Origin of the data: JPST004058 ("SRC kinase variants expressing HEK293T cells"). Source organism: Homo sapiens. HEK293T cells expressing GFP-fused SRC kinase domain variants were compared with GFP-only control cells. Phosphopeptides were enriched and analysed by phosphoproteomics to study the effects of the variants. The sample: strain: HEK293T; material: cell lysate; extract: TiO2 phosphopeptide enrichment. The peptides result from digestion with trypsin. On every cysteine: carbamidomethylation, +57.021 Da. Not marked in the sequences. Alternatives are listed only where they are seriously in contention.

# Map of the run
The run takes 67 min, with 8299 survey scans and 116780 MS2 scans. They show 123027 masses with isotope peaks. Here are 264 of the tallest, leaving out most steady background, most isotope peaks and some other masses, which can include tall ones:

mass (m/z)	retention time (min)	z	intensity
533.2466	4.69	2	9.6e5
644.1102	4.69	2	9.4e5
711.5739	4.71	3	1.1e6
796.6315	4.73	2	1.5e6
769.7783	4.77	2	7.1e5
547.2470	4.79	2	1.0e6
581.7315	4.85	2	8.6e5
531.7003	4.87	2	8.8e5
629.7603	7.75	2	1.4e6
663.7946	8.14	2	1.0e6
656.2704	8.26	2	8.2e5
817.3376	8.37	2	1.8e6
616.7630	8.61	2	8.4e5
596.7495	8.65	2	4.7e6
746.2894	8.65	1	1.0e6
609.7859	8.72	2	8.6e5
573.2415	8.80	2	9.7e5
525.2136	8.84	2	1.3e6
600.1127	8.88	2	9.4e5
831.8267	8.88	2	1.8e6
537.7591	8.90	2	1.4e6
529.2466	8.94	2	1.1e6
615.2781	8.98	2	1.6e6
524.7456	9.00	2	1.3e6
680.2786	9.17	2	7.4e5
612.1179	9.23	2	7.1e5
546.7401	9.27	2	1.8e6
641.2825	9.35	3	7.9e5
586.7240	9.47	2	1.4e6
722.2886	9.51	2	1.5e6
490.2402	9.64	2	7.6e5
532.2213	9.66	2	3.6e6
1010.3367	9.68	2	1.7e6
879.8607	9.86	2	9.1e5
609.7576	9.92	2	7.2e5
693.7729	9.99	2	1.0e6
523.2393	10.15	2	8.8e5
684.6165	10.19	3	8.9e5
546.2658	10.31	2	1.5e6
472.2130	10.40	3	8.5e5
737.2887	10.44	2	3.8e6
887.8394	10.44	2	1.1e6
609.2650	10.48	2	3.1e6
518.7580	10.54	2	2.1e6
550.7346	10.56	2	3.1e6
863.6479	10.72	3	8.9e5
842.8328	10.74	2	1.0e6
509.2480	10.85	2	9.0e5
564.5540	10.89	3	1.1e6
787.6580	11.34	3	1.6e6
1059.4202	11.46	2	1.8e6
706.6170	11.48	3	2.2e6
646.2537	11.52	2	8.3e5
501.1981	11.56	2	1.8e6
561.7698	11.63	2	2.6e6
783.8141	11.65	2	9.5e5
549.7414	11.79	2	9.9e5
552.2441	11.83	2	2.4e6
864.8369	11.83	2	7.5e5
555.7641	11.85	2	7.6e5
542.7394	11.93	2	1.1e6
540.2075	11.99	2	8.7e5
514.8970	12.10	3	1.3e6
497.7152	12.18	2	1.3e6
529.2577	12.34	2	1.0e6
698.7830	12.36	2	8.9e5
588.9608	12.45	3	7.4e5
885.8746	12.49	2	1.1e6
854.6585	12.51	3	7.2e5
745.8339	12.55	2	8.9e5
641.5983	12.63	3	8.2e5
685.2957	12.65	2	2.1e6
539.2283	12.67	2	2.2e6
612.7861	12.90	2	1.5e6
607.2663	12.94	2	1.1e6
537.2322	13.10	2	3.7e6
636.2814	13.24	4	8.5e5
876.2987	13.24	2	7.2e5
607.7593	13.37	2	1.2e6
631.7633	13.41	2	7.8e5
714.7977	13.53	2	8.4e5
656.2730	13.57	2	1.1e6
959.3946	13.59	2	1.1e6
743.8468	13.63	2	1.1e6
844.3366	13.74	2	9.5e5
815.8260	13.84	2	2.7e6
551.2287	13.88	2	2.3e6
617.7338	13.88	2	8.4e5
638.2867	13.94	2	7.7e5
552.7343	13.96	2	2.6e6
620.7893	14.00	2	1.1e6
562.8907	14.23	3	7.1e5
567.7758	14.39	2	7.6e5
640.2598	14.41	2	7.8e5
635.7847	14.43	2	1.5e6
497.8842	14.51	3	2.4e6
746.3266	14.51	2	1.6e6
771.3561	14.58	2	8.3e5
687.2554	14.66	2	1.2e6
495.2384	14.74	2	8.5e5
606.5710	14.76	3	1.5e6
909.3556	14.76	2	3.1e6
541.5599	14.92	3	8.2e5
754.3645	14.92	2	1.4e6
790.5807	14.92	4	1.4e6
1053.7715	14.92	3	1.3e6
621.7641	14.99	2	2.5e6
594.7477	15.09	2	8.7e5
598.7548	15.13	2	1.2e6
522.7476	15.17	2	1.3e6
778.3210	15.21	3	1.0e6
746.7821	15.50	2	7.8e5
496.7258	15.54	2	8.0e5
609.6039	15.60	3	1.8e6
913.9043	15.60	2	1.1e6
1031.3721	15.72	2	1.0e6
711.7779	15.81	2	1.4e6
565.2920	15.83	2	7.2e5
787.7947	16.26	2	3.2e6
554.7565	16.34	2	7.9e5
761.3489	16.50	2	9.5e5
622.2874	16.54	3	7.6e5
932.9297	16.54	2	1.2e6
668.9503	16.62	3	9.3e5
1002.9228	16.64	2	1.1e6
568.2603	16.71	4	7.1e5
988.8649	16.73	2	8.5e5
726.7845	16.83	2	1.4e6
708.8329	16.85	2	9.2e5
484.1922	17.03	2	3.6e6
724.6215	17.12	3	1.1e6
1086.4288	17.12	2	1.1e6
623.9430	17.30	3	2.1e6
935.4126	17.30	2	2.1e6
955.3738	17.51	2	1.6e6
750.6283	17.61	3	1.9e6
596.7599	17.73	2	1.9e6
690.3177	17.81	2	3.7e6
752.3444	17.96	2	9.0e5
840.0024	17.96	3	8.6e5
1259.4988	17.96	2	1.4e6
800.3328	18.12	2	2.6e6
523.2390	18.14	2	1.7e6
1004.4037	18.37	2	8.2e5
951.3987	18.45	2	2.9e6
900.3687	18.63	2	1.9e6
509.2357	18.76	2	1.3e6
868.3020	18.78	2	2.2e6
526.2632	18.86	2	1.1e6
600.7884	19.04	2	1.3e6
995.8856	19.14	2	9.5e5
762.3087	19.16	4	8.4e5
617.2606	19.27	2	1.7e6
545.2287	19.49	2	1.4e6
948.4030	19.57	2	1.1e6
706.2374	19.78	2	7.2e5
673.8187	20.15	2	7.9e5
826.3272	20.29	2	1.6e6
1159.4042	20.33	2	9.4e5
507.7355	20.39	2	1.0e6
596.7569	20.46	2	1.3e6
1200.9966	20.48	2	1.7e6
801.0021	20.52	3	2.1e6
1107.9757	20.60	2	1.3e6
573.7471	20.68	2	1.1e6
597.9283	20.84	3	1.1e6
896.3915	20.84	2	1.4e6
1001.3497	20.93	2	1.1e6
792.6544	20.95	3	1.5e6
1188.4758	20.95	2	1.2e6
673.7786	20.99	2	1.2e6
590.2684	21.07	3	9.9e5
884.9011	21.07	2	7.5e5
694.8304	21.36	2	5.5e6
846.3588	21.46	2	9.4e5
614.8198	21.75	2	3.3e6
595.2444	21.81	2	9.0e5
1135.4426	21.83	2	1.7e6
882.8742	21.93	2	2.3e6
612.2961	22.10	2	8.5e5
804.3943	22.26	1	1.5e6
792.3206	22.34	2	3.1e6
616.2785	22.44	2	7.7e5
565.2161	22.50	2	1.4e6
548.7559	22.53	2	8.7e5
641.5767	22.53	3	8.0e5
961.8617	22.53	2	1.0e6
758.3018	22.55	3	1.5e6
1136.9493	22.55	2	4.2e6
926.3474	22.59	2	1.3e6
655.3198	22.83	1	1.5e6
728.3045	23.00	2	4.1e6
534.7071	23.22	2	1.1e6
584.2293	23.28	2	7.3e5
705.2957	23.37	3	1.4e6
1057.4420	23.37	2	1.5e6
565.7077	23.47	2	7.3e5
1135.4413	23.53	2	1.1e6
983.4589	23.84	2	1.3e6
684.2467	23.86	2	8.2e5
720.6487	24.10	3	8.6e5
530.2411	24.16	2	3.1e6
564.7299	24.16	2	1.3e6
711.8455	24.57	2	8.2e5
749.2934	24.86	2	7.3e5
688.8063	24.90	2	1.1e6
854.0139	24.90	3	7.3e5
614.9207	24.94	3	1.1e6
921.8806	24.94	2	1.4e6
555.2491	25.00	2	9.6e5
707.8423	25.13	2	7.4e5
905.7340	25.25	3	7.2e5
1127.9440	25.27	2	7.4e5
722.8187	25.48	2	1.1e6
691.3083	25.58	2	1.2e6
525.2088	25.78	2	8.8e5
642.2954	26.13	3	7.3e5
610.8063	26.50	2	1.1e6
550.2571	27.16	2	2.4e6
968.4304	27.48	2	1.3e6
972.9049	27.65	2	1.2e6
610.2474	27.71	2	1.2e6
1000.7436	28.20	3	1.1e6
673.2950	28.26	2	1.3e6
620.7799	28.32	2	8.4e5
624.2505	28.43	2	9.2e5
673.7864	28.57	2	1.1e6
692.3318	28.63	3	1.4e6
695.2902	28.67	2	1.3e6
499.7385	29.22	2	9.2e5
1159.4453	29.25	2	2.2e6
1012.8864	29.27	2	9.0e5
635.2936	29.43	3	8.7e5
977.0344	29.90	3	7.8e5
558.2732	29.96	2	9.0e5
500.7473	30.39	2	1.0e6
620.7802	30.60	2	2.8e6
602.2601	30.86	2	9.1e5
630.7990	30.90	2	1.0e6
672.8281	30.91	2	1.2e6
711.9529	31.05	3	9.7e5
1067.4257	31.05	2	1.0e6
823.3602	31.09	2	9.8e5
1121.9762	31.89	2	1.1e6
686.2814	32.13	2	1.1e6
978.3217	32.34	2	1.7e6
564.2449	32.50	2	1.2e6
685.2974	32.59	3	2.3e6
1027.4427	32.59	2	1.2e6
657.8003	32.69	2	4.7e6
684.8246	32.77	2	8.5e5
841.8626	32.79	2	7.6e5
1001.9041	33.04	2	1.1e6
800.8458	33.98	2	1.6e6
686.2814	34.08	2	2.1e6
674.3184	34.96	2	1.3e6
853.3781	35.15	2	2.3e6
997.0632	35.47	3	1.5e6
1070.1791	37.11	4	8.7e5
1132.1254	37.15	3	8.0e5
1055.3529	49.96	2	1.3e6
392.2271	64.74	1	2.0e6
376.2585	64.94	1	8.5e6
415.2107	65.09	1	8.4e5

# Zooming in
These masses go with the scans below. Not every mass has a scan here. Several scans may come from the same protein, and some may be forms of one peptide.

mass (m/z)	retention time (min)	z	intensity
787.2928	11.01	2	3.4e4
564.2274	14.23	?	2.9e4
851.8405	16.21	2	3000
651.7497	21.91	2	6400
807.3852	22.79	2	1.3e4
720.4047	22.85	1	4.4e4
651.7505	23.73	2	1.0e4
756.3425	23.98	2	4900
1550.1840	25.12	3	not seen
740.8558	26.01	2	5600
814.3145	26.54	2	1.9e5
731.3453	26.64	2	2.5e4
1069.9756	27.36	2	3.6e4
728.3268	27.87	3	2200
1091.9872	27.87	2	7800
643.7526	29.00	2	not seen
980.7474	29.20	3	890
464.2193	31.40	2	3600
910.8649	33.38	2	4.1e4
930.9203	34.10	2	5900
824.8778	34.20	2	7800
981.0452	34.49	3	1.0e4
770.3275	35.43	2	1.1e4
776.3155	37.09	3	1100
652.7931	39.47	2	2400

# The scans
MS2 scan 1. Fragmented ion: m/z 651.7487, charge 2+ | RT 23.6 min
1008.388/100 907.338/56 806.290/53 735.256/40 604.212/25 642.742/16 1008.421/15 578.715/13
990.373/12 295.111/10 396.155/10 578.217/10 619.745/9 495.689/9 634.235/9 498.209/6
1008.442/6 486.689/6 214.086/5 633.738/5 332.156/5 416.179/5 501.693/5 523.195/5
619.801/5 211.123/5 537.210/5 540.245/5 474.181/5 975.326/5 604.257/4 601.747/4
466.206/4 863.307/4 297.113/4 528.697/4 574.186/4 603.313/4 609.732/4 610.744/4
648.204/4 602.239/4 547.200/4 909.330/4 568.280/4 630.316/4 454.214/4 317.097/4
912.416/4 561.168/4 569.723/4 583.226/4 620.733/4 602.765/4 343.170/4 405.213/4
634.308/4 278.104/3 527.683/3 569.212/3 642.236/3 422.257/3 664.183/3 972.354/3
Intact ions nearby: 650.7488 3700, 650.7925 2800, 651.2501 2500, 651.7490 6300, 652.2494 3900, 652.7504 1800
Peptide matches:
1. FM(ox)TTAMY(ph)DAR	very high
Matched peaks:
604.212: y4
735.256: y5 +M
806.290: y6 +A
907.338: y7 +T
1008.388: y8 +T
578.217: y9²⁺ +M(ox)
295.111: b2 +FM(ox)
396.155: b3 +T
343.170: y3-H2O
990.373: y8-H2O
495.689: y8-H2O²⁺
569.212: y9-H2O²⁺
602.765: parent-H3PO4²⁺
619.745: parent-CH4SO²⁺
642.742: parent-H2O²⁺
578.715: y9²⁺ M+1

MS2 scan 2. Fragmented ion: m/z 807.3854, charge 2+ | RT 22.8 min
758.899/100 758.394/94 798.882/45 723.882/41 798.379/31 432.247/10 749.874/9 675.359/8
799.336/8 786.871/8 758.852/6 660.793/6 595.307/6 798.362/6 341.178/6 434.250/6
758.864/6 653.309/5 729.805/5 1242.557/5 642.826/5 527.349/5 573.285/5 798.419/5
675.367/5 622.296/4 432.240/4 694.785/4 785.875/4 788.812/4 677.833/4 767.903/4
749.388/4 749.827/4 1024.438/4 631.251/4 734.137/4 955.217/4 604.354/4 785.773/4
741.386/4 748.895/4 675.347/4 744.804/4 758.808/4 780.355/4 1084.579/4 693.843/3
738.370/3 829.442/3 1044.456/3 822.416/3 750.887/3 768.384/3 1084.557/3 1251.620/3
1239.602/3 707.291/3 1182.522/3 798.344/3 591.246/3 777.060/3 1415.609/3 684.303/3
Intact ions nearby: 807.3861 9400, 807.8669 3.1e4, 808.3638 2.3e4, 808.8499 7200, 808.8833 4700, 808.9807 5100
Peptide matches:
1. S(ph)PESRPSVVYPSTK	high
Matched peaks:
432.247: y4
595.307: y5 +Y
675.359: y12²⁺
723.882: y13²⁺ +P
1182.522: b10
822.416: b8-H3PO4
1084.557: b10-H3PO4
758.394: parent-H3PO4²⁺
798.379: parent-H2O²⁺
798.882: parent-NH3²⁺

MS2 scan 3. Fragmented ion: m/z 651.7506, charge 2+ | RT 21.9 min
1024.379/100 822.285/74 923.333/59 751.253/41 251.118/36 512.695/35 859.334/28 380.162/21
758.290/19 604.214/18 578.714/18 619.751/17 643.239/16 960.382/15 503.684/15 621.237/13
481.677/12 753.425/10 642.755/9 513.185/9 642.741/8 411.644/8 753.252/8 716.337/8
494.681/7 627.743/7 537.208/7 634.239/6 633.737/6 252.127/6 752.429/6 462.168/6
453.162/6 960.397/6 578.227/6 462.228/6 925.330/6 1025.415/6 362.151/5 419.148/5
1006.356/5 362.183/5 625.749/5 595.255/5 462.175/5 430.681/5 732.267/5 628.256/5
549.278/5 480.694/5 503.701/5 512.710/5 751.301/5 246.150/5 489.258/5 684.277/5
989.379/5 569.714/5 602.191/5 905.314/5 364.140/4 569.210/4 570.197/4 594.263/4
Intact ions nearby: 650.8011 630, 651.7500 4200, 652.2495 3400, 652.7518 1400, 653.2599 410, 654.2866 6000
Peptide matches:
1. FMTTAM(ox)Y(ph)DAR	very high
Matched peaks:
604.214: y4
751.253: y5 +M(ox)
822.285: y6 +A
411.644: y6²⁺
923.333: y7 +T
462.168: y7²⁺
1024.379: y8 +T
512.695: y8²⁺
380.162: b3 +FMT
758.290: y6-CH4SO
859.334: y7-CH4SO
905.314: y7-H2O
453.162: y7-H2O²⁺
960.382: y8-CH4SO
1006.356: y8-H2O
480.694: y8-CH4SO²⁺
503.684: y8-H2O²⁺
569.210: y9-H2O²⁺
362.151: b3-H2O
251.118: a2
619.751: parent-CH4SO²⁺
642.741: parent-H2O²⁺
643.239: parent-NH3²⁺
569.714: y9-H2O²⁺ M+1

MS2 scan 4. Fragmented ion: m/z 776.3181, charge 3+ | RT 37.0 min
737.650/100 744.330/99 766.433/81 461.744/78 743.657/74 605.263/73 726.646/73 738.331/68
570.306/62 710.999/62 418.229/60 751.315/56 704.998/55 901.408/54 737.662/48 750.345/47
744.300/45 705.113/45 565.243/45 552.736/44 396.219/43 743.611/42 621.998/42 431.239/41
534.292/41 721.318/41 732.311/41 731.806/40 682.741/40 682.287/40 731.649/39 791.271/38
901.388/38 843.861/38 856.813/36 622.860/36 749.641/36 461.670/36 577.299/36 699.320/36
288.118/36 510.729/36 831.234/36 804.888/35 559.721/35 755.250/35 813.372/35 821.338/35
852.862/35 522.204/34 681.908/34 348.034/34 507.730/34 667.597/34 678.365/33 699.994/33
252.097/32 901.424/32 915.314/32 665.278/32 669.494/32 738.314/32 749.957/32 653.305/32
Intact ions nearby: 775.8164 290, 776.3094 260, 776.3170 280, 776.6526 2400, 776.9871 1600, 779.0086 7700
Peptide matches:
1. GTEAS(ph)PPQNNSGSSS(ph)PVFTFR	low
2. GTEASPPQNNS(ph)GSSS(ph)PVFTFR	very low
3. GTEASPPQNNSGS(ph)SS(ph)PVFTFR	very low
Localization is not certain.
Matched peaks, taking the likeliest candidate:
570.306: y4
766.433: y6 +PV
510.729: y8²⁺ +SS(ph)
852.862: y15²⁺
901.408: y16²⁺ +P
288.118: b3 +GTE
418.229: y7-H3PO4²⁺
461.744: y8-H3PO4²⁺
731.806: y13-NH3²⁺
843.861: y15-H2O²⁺
750.345: b8-H3PO4
743.657: parent-H3PO4³⁺
732.311: y13-NH3²⁺ M+1

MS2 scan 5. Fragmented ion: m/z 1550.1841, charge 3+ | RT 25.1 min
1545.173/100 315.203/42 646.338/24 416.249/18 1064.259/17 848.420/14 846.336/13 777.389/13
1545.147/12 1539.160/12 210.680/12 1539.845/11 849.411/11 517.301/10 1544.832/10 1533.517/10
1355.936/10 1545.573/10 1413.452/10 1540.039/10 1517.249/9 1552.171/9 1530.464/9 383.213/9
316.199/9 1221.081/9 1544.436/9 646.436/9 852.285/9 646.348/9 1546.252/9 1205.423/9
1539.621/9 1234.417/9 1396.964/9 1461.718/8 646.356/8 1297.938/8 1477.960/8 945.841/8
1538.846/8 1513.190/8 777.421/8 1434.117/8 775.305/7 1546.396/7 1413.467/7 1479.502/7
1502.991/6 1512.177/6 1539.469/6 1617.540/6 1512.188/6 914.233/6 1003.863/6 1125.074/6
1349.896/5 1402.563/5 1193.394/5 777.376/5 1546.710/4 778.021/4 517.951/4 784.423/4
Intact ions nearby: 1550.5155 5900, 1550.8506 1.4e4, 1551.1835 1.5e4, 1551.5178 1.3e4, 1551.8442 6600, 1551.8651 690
Peptide matches: unknown

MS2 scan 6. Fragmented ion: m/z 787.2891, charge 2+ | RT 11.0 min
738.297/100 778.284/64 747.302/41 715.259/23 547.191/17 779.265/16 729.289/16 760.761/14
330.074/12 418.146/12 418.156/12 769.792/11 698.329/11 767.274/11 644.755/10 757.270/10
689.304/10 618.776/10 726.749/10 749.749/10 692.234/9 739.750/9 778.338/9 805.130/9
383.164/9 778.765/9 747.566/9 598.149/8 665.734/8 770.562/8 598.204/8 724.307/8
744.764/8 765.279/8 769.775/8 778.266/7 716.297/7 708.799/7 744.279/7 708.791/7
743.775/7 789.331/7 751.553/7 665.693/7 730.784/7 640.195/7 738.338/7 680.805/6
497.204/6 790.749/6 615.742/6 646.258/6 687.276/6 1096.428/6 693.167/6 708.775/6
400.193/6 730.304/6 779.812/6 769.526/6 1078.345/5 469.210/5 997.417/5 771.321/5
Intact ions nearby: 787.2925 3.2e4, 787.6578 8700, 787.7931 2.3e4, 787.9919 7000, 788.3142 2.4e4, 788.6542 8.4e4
Peptide matches:
1. SGTHNMY(ph)REY(ph)R	high
Matched peaks:
418.146: y2 +Y(ph)R
547.191: y3 +E
715.259: y9²⁺
743.775: y10²⁺ +G
383.164: b4
497.204: b5 +N
469.210: a5
738.297: parent-H3PO4²⁺
778.284: parent-H2O²⁺
778.765: parent-NH3²⁺
744.279: y10²⁺ M+1
779.265: parent-NH3²⁺ M+1

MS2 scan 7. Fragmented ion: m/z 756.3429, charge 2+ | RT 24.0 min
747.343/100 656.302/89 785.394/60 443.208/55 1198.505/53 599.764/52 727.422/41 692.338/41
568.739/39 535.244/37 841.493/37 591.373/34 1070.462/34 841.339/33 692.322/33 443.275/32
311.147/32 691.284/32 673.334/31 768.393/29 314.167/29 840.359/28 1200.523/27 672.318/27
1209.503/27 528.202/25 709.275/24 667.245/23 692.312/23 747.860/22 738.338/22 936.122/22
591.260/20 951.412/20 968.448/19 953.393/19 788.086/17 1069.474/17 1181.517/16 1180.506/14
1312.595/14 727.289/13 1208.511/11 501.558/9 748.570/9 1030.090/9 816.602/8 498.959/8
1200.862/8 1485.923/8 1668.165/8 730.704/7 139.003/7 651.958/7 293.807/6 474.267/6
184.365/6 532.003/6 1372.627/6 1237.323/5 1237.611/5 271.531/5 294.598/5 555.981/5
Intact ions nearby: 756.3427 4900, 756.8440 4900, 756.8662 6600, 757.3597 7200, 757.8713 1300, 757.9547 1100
Peptide matches:
1. EAIETQLAEY(ph)HK	high
Matched peaks:
727.289: y5
840.359: y6 +L
1069.474: y8 +TQ
535.244: y8²⁺
1198.505: y9 +E
599.764: y9²⁺
656.302: y10²⁺ +I
314.167: b3 +EAI
443.208: b4 +E
672.318: b6 +TQ
785.394: b7 +L
709.275: y5-H2O
951.412: y7-NH3
1180.506: y9-H2O
768.393: b7-NH3
968.448: b9-NH3
747.343: parent-H2O²⁺
1181.517: y9-H2O M+1

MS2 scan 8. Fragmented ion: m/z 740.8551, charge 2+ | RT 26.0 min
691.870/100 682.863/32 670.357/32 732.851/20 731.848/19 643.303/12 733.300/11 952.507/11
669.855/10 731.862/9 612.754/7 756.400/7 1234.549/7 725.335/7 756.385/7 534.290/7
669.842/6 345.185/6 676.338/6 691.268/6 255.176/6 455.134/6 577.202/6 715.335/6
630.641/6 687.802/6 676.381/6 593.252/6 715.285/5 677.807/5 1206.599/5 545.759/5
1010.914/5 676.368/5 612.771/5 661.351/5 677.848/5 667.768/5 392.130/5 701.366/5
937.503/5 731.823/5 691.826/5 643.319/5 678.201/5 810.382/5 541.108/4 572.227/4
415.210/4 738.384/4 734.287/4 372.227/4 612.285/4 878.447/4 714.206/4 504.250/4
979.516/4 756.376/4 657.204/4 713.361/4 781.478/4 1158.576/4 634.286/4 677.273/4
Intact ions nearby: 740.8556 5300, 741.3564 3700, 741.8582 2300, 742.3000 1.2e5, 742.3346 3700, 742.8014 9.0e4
Peptide matches:
1. EIREDLPVNTS(ph)K	low
2. EIREDLPVNT(ph)SK	very low
Localization is not certain.
Matched peaks, taking the likeliest candidate:
676.338: y11²⁺
643.303: b5
756.385: b6 +L
952.507: b8 +PV
691.870: parent-H3PO4²⁺
731.848: parent-H2O²⁺

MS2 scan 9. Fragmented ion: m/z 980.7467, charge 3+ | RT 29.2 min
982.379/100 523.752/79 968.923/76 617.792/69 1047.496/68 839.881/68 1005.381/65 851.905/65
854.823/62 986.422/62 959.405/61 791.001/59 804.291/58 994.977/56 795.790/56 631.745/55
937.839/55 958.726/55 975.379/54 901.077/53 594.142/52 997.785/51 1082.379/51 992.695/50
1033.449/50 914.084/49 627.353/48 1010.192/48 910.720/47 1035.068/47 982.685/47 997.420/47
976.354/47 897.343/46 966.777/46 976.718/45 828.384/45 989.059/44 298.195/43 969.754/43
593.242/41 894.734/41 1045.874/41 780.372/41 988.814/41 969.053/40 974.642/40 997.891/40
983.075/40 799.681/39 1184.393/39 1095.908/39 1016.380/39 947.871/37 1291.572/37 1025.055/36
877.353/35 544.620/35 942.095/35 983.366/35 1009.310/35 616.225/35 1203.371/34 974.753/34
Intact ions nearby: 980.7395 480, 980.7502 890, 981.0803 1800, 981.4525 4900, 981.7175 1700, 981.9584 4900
Peptide matches:
1. RIS(ph)S(ph)SSVQPCSEEVSTPQDSLAQCK	very low
2. RISS(ph)S(ph)SVQPCSEEVSTPQDSLAQCK	very low
3. RIS(ph)SS(ph)SVQPCSEEVSTPQDSLAQCK	very low
4. RISSS(ph)S(ph)VQPCSEEVSTPQDSLAQCK	very low
Localization is not certain.
Matched peaks, taking the likeliest candidate:
523.752: y9²⁺
617.792: y11²⁺ +ST
839.881: y15²⁺
1005.381: b8
631.745: b10²⁺ +PC
804.291: b13²⁺ +SEE
897.343: b15²⁺ +VS
947.871: b16²⁺ +T
593.242: b5-H3PO4
795.790: b13-NH3²⁺
974.753: parent-H2O³⁺

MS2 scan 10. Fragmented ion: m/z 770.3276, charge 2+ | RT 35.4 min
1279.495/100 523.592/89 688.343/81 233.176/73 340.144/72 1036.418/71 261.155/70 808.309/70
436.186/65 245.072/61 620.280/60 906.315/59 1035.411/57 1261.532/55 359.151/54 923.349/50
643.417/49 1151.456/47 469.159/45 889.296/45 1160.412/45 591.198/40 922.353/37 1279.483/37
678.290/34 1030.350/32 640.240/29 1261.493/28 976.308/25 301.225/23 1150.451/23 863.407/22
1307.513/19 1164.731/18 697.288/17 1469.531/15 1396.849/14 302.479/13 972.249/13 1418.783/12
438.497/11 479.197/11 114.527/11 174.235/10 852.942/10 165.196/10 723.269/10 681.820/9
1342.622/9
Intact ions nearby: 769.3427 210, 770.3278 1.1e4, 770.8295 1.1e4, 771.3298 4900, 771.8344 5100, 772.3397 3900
Peptide matches:
1. FIEDLNMY(ph)EASK	very high
Matched peaks:
808.309: y6
922.353: y7 +N
1035.411: y8 +L
1150.451: y9 +D
1279.495: y10 +E
640.240: y10²⁺
261.155: b2 +FI
863.407: b7
1261.493: y10-H2O
1036.418: y8 M+1

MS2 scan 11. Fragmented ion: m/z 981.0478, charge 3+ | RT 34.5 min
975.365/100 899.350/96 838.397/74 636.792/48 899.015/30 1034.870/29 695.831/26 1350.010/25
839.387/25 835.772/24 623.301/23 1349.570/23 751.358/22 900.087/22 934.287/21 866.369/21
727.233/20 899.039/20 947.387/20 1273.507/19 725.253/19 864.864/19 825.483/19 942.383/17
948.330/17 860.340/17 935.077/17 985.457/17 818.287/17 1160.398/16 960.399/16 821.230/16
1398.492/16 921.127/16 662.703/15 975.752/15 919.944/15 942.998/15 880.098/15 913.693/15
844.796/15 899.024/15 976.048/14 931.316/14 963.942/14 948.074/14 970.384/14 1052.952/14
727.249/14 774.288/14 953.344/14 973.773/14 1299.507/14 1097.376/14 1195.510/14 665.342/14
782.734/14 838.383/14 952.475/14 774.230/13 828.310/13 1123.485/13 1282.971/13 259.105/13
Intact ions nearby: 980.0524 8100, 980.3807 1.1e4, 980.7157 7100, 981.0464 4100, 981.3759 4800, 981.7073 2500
Peptide matches:
1. GNSS(ph)DHEGCWNEESWTFSQSGTSGSK	low
2. GNSSDHEGCWNEES(ph)WTFSQSGTSGSK	very low
3. GNS(ph)SDHEGCWNEESWTFSQSGTSGSK	very low
Localization is not certain.
Matched peaks, taking the likeliest candidate:
623.301: y7
751.358: y8 +Q
838.397: y9 +S
985.457: y10 +F
636.792: y12²⁺ +WT
866.369: y16²⁺
259.105: b3 +GNS
662.703: b11²⁺
727.233: b12²⁺ +E
782.734: b13-H2O²⁺
975.365: parent-NH3³⁺

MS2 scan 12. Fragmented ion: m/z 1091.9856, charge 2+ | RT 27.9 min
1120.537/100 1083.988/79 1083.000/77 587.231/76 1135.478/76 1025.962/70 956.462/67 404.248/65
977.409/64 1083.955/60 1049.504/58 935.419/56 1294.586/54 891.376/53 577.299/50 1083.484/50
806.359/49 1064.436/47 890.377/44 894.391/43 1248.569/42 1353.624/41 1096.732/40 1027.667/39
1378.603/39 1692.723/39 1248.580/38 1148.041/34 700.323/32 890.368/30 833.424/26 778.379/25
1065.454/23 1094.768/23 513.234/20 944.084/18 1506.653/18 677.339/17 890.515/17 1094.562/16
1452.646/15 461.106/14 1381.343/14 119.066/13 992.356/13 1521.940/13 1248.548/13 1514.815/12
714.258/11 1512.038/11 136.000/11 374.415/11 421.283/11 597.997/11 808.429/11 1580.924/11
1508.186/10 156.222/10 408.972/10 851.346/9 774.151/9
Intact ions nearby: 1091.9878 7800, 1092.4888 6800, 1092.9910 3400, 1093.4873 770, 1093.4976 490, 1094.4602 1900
Peptide matches:
1. YVTQGQEEIASSGTSY(ph)LNR	high
Matched peaks:
890.377: y7
977.409: y8 +S
1064.436: y9 +S
1135.478: y10 +A
1248.569: y11 +I
1506.653: y13 +EE
806.359: b7
935.419: b8 +E
778.379: a7
1083.000: parent-H2O²⁺
1083.484: parent-NH3²⁺
1083.988: parent-NH3²⁺ M+1

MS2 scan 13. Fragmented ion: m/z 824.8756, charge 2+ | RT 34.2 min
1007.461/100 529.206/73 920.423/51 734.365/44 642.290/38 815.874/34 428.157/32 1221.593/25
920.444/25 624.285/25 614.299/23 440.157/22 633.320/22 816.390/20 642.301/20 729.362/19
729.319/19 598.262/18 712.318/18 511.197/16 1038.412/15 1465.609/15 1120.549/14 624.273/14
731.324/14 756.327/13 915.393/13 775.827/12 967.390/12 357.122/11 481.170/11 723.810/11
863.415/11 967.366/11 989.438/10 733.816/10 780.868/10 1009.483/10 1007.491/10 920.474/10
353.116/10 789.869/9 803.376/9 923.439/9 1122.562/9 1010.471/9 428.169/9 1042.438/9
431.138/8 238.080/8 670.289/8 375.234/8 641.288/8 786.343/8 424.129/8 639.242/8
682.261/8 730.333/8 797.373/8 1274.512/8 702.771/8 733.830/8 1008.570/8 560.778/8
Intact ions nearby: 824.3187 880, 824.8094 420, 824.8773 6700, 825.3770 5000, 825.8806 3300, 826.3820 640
Peptide matches:
1. ALY(ph)TLSGETEELSR	very high
Matched peaks:
375.234: y3 +LSR
633.320: y5 +EE
734.365: y6 +T
863.415: y7 +E
920.423: y8 +G
1007.461: y9 +S
1120.549: y10 +L
560.778: y10²⁺
1221.593: y11 +T
428.157: b3 +ALY(ph)
529.206: b4 +T
642.290: b5 +L
729.319: b6 +S
786.343: b7 +G
915.393: b8 +E
1274.512: b11 +TEE
723.810: y12-H2O²⁺
511.197: b4-H2O
624.285: b5-H2O
815.874: parent-H2O²⁺
357.122: int LY(ph)

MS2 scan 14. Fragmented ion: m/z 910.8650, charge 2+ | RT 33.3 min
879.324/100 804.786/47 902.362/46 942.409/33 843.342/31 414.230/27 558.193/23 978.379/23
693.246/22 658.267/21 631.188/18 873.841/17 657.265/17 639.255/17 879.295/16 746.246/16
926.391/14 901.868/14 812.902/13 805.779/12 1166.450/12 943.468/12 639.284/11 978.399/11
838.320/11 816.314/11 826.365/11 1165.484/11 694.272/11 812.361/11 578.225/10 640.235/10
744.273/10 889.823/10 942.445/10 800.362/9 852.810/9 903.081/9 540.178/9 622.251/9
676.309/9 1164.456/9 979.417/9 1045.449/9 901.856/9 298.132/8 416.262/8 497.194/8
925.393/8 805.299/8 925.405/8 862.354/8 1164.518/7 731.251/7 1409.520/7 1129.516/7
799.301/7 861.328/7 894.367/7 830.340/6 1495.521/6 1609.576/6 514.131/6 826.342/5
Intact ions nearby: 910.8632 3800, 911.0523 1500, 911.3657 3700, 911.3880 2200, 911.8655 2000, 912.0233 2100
Peptide matches:
1. VLNSY(ph)WVGEDSTY(ph)K	high
Matched peaks:
578.225: y4
693.246: y5 +D
879.324: y7 +GE
978.379: y8 +V
1164.456: y9 +W
804.786: y12²⁺ +NSY(ph)
861.328: y13²⁺ +L
414.230: b4
657.265: b5 +Y(ph)
843.342: b6 +W
942.409: b7 +V
852.810: y13-NH3²⁺
639.255: b5-H2O
640.235: b5-NH3
925.393: b7-NH3
901.856: parent-H2O²⁺
902.362: parent-NH3²⁺
558.193: int LNSY(ph)
631.188: int NSY(ph)W

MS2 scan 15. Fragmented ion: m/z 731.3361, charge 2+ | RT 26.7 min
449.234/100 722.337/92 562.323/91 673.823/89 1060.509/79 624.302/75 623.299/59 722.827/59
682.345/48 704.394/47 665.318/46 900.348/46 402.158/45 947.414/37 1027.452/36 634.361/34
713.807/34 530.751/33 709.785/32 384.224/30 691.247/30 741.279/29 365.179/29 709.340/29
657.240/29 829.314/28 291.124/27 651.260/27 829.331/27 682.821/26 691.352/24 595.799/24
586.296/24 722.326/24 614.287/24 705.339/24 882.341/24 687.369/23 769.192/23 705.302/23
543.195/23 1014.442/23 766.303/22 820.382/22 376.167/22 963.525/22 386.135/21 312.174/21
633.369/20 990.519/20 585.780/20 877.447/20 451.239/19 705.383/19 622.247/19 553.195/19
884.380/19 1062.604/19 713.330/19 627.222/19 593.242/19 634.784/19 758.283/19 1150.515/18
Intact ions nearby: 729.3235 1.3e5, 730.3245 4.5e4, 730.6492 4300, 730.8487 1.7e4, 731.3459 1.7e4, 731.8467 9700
Peptide matches:
1. DTGQLY(ph)AALHHR	very high
Matched peaks:
312.174: y2 +HR
449.234: y3 +H
562.323: y4 +L
633.369: y5 +A
704.394: y6 +A
947.414: y7 +Y(ph)
1060.509: y8 +L
530.751: y8²⁺
623.299: y10²⁺ +GQ
673.823: y11²⁺ +T
402.158: b4
758.283: b6 +LY(ph)
829.314: b7 +A
900.348: b8 +A
1150.515: b10 +LH
687.369: y6-NH3
665.318: y11-NH3²⁺
882.341: b8-H2O
682.345: parent-H3PO4²⁺
722.326: parent-H2O²⁺
722.827: parent-NH3²⁺

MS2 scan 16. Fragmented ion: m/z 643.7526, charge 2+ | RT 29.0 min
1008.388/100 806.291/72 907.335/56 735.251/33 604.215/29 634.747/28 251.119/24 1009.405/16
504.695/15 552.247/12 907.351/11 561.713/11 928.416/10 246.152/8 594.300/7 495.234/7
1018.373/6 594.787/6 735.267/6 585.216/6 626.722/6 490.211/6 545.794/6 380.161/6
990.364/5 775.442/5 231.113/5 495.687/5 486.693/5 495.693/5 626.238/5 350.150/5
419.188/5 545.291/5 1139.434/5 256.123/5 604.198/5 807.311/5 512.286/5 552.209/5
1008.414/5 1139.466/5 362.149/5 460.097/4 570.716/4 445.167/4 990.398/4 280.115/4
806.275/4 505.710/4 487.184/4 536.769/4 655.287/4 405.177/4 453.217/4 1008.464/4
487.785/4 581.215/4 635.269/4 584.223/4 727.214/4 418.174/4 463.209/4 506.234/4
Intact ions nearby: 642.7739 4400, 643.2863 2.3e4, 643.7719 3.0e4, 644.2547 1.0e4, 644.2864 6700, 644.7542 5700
Against scan 1, the neutral mass is about 15.99 Da lighter. The peaks in common include scan 1's y4, y5, y6, y7 and y8. Moved by the same mass: that scan's b3 to 380.161.
Peptide matches:
1. FMTTAMY(ph)DAR	very high
Matched peaks:
246.152: y2 +AR
604.215: y4 +Y(ph)D
735.251: y5 +M
806.291: y6 +A
907.335: y7 +T
1008.388: y8 +T
504.695: y8²⁺
1139.434: y9 +M
380.161: b3 +FMT
552.247: b5 +TA
445.167: y7-H2O²⁺
990.364: y8-H2O
495.693: y8-H2O²⁺
561.713: y9-NH3²⁺
362.149: b3-H2O
463.209: b4-H2O
251.119: a2
634.747: parent-H2O²⁺
405.177: int MTTA

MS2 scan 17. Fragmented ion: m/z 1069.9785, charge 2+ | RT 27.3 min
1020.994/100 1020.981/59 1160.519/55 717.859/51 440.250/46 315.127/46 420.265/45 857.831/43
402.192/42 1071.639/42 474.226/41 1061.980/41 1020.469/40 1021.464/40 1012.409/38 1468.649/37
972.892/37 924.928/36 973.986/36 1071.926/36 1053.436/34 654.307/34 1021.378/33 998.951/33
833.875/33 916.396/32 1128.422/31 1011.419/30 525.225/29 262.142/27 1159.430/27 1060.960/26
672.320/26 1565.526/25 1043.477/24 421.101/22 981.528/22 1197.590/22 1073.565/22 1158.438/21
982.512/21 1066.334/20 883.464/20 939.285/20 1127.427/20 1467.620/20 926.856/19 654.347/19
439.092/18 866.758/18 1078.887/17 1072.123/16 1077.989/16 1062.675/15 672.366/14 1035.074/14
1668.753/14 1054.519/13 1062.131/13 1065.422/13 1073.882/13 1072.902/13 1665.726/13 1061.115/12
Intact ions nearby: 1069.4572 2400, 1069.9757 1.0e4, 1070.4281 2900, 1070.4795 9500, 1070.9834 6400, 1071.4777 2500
Peptide matches:
1. PSSTTPTPLVSETGGNSPS(ph)DK	very low
2. PSSTTPTPLVSETGGNS(ph)PSDK	very low
Localization is not certain.
Matched peaks, taking the likeliest candidate:
262.142: y2 +DK
1158.438: y11
1467.620: y14 +PLV
1665.726: y16 +PT
1021.464: y20²⁺
474.226: b5
672.320: b7 +PT
981.528: b10 +PLV
1197.590: b12 +SE
654.307: b7-H2O
1020.994: parent-H3PO4²⁺
1060.960: parent-H2O²⁺

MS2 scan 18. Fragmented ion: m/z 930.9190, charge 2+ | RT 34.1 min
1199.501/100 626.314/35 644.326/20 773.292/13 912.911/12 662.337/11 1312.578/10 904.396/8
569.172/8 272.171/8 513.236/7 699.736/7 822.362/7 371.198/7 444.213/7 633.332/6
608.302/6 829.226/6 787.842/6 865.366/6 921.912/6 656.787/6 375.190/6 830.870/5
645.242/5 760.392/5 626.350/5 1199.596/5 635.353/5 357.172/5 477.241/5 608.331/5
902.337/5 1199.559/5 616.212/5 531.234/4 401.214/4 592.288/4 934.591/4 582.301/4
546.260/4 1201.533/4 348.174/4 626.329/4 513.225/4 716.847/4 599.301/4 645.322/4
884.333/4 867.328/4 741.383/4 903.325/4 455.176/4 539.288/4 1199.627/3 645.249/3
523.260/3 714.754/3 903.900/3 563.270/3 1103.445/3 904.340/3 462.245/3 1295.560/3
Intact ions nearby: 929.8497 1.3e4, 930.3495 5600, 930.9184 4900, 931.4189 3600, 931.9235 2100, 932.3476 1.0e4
Peptide matches:
1. TVSSSSLPSLEEY(ph)EPR	very high
Matched peaks:
272.171: y2 +PR
401.214: y3 +E
773.292: y5 +EY(ph)
902.337: y6 +E
1199.501: y9 +PSL
1312.578: y10 +L
656.787: y10²⁺
830.870: y14²⁺
375.190: b4
662.337: b7 +SSL
884.333: y6-H2O
1295.560: y10-NH3
357.172: b4-H2O
444.213: b5-H2O
531.234: b6-H2O
644.326: b7-H2O
741.383: b8-H2O
1199.596: b12-H2O
921.912: parent-H2O²⁺

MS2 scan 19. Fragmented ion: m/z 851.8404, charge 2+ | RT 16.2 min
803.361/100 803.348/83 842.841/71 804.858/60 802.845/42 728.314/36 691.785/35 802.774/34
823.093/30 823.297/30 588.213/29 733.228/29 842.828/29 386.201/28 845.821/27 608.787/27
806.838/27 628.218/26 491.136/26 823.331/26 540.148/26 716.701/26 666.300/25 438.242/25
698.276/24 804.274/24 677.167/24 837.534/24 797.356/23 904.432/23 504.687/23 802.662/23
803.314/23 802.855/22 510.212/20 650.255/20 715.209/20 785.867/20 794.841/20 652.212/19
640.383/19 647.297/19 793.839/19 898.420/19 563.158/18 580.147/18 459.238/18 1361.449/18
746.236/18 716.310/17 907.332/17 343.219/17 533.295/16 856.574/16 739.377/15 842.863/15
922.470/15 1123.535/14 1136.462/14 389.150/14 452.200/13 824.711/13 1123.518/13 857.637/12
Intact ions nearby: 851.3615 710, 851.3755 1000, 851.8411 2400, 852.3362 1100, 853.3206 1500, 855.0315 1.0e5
Peptide matches:
1. SGCCDDSALARS(ph)PAR	low
2. SGCCDDS(ph)ALARSPAR	very low
Localization is not certain.
Matched peaks, taking the likeliest candidate:
510.212: y4
666.300: y5 +R
1123.518: y10
580.147: b5
904.432: y8-NH3
677.167: b6-H2O
802.845: parent-H3PO4²⁺
842.828: parent-H2O²⁺

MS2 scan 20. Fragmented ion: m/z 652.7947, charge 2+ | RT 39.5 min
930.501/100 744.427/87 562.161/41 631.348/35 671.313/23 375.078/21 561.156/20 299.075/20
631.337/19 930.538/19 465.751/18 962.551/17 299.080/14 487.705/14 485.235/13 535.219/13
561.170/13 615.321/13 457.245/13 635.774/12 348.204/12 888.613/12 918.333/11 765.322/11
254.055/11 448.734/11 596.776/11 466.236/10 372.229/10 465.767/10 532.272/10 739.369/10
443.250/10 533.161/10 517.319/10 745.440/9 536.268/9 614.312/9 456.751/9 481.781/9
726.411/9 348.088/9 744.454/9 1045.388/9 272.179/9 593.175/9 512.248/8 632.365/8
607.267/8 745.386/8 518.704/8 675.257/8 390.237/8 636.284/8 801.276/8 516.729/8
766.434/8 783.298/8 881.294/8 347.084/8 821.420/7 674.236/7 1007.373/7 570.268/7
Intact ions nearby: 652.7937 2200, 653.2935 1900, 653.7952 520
Peptide matches:
1. Y(ph)MWINQELK	very high
Matched peaks:
631.337: y5
744.427: y6 +I
930.501: y7 +W
465.751: y7²⁺
375.078: b2 +Y(ph)M
561.156: b3 +W
674.236: b4 +I
1045.388: b7 +NQE
614.312: y5-NH3
726.411: y6-H2O
456.751: y7-H2O²⁺
457.245: y7-NH3²⁺
347.084: a2
533.161: a3
485.235: int INQE

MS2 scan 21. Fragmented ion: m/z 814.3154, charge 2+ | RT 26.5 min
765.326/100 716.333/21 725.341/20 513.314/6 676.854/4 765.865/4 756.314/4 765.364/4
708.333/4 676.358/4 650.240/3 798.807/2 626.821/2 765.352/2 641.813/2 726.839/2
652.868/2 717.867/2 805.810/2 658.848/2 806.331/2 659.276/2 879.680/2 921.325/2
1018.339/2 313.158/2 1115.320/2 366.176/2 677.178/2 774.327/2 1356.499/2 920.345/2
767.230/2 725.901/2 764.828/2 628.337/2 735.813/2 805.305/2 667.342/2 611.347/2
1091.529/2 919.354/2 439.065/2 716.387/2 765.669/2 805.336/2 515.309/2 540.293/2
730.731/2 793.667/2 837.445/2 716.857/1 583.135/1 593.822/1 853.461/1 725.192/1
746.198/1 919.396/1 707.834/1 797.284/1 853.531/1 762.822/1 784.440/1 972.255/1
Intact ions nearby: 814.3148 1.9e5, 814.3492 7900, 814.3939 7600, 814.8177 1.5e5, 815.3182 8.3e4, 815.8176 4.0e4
Peptide matches:
1. S(ph)RS(ph)WS(ph)RDLQPR	low
Matched peaks:
513.314: y4
628.337: y5 +D
784.440: y6 +R
677.178: b4
1115.320: b7 +S(ph)RD
853.461: y7-H3PO4
746.198: b5-H3PO4
765.326: parent-H3PO4²⁺
805.305: parent-H2O²⁺
805.810: parent-NH3²⁺

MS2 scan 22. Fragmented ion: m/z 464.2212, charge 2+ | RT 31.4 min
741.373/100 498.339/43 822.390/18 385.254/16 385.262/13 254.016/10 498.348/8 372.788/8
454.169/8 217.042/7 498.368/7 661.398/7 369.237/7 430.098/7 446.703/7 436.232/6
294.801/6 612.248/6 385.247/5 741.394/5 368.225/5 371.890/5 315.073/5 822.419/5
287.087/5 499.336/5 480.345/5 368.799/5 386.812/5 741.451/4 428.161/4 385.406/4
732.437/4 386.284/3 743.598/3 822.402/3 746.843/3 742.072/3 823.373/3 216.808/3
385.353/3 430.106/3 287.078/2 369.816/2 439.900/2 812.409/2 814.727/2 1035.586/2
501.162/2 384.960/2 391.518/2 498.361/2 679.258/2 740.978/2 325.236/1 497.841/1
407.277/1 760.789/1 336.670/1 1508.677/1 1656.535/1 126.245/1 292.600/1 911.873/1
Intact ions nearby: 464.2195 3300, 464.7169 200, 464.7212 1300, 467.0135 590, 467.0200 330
Peptide matches:
1. DAY(ph)LPLR	very high
Matched peaks:
385.254: y3 +PLR
498.339: y4 +L
741.373: y5 +Y(ph)
812.409: y6 +A
430.098: b3 +DAY(ph)
368.225: y3-NH3
287.078: int AY(ph)-CO
315.073: int AY(ph)
428.161: int AY(ph)L

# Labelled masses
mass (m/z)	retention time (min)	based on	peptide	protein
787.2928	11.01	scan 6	SGTHNMY(ph)REY(ph)R	RPL18A
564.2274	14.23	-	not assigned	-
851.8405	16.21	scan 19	SGCCDDSALARS(ph)PAR (uncertain)	CAMSAP3, if the peptide is right
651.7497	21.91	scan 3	FMTTAM(ox)Y(ph)DAR	UPF1
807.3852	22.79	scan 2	S(ph)PESRPSVVYPSTK	HELZ
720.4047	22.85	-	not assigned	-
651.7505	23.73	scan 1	FM(ox)TTAMY(ph)DAR	UPF1
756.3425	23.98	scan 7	EAIETQLAEY(ph)HK	NDC80
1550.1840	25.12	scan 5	not assigned	-
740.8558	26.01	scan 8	EIREDLPVNTS(ph)K (site uncertain)	MTDH
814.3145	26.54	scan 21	S(ph)RS(ph)WS(ph)RDLQPR (only a guess)	RSRC1, if the peptide is right
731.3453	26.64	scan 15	DTGQLY(ph)AALHHR	RANBP3
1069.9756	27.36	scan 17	PSSTTPTPLVSETGGNSPS(ph)DK (only a guess)	QSER1, if the peptide is right
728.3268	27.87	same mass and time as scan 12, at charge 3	YVTQGQEEIASSGTSY(ph)LNR	UPF1
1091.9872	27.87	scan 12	YVTQGQEEIASSGTSY(ph)LNR	UPF1
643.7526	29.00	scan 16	FMTTAMY(ph)DAR	UPF1
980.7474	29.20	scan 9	RIS(ph)S(ph)SSVQPCSEEVSTPQDSLAQCK (only a guess)	HELZ, if the peptide is right
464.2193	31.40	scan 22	DAY(ph)LPLR	POLD1
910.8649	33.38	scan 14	VLNSY(ph)WVGEDSTY(ph)K	RPL15
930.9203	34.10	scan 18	TVSSSSLPSLEEY(ph)EPR	HELZ
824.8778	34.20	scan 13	ALY(ph)TLSGETEELSR	CAMSAP3
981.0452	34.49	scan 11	GNSS(ph)DHEGCWNEESWTFSQSGTSGSK (site uncertain)	BBX
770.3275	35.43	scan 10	FIEDLNMY(ph)EASK	LIMD1
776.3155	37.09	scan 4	GTEAS(ph)PPQNNSGSSS(ph)PVFTFR (uncertain)	CAMSAP3, if the peptide is right
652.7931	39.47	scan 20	Y(ph)MWINQELK	KIF7

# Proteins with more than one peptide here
- Scans 1, 3, 12 and 16: 2 peptides of Regulator of nonsense transcripts 1 (UPF1, Q92900). These scans cover residues 760-778 and 940-949 of its 1129 residues.
- Scans 2 and 18: 2 peptides of Probable helicase with zinc finger domain (HELZ, P42694). These scans cover residues 1317-1330 and 1736-1751 of its 1942 residues. Scan 9 may belong here too.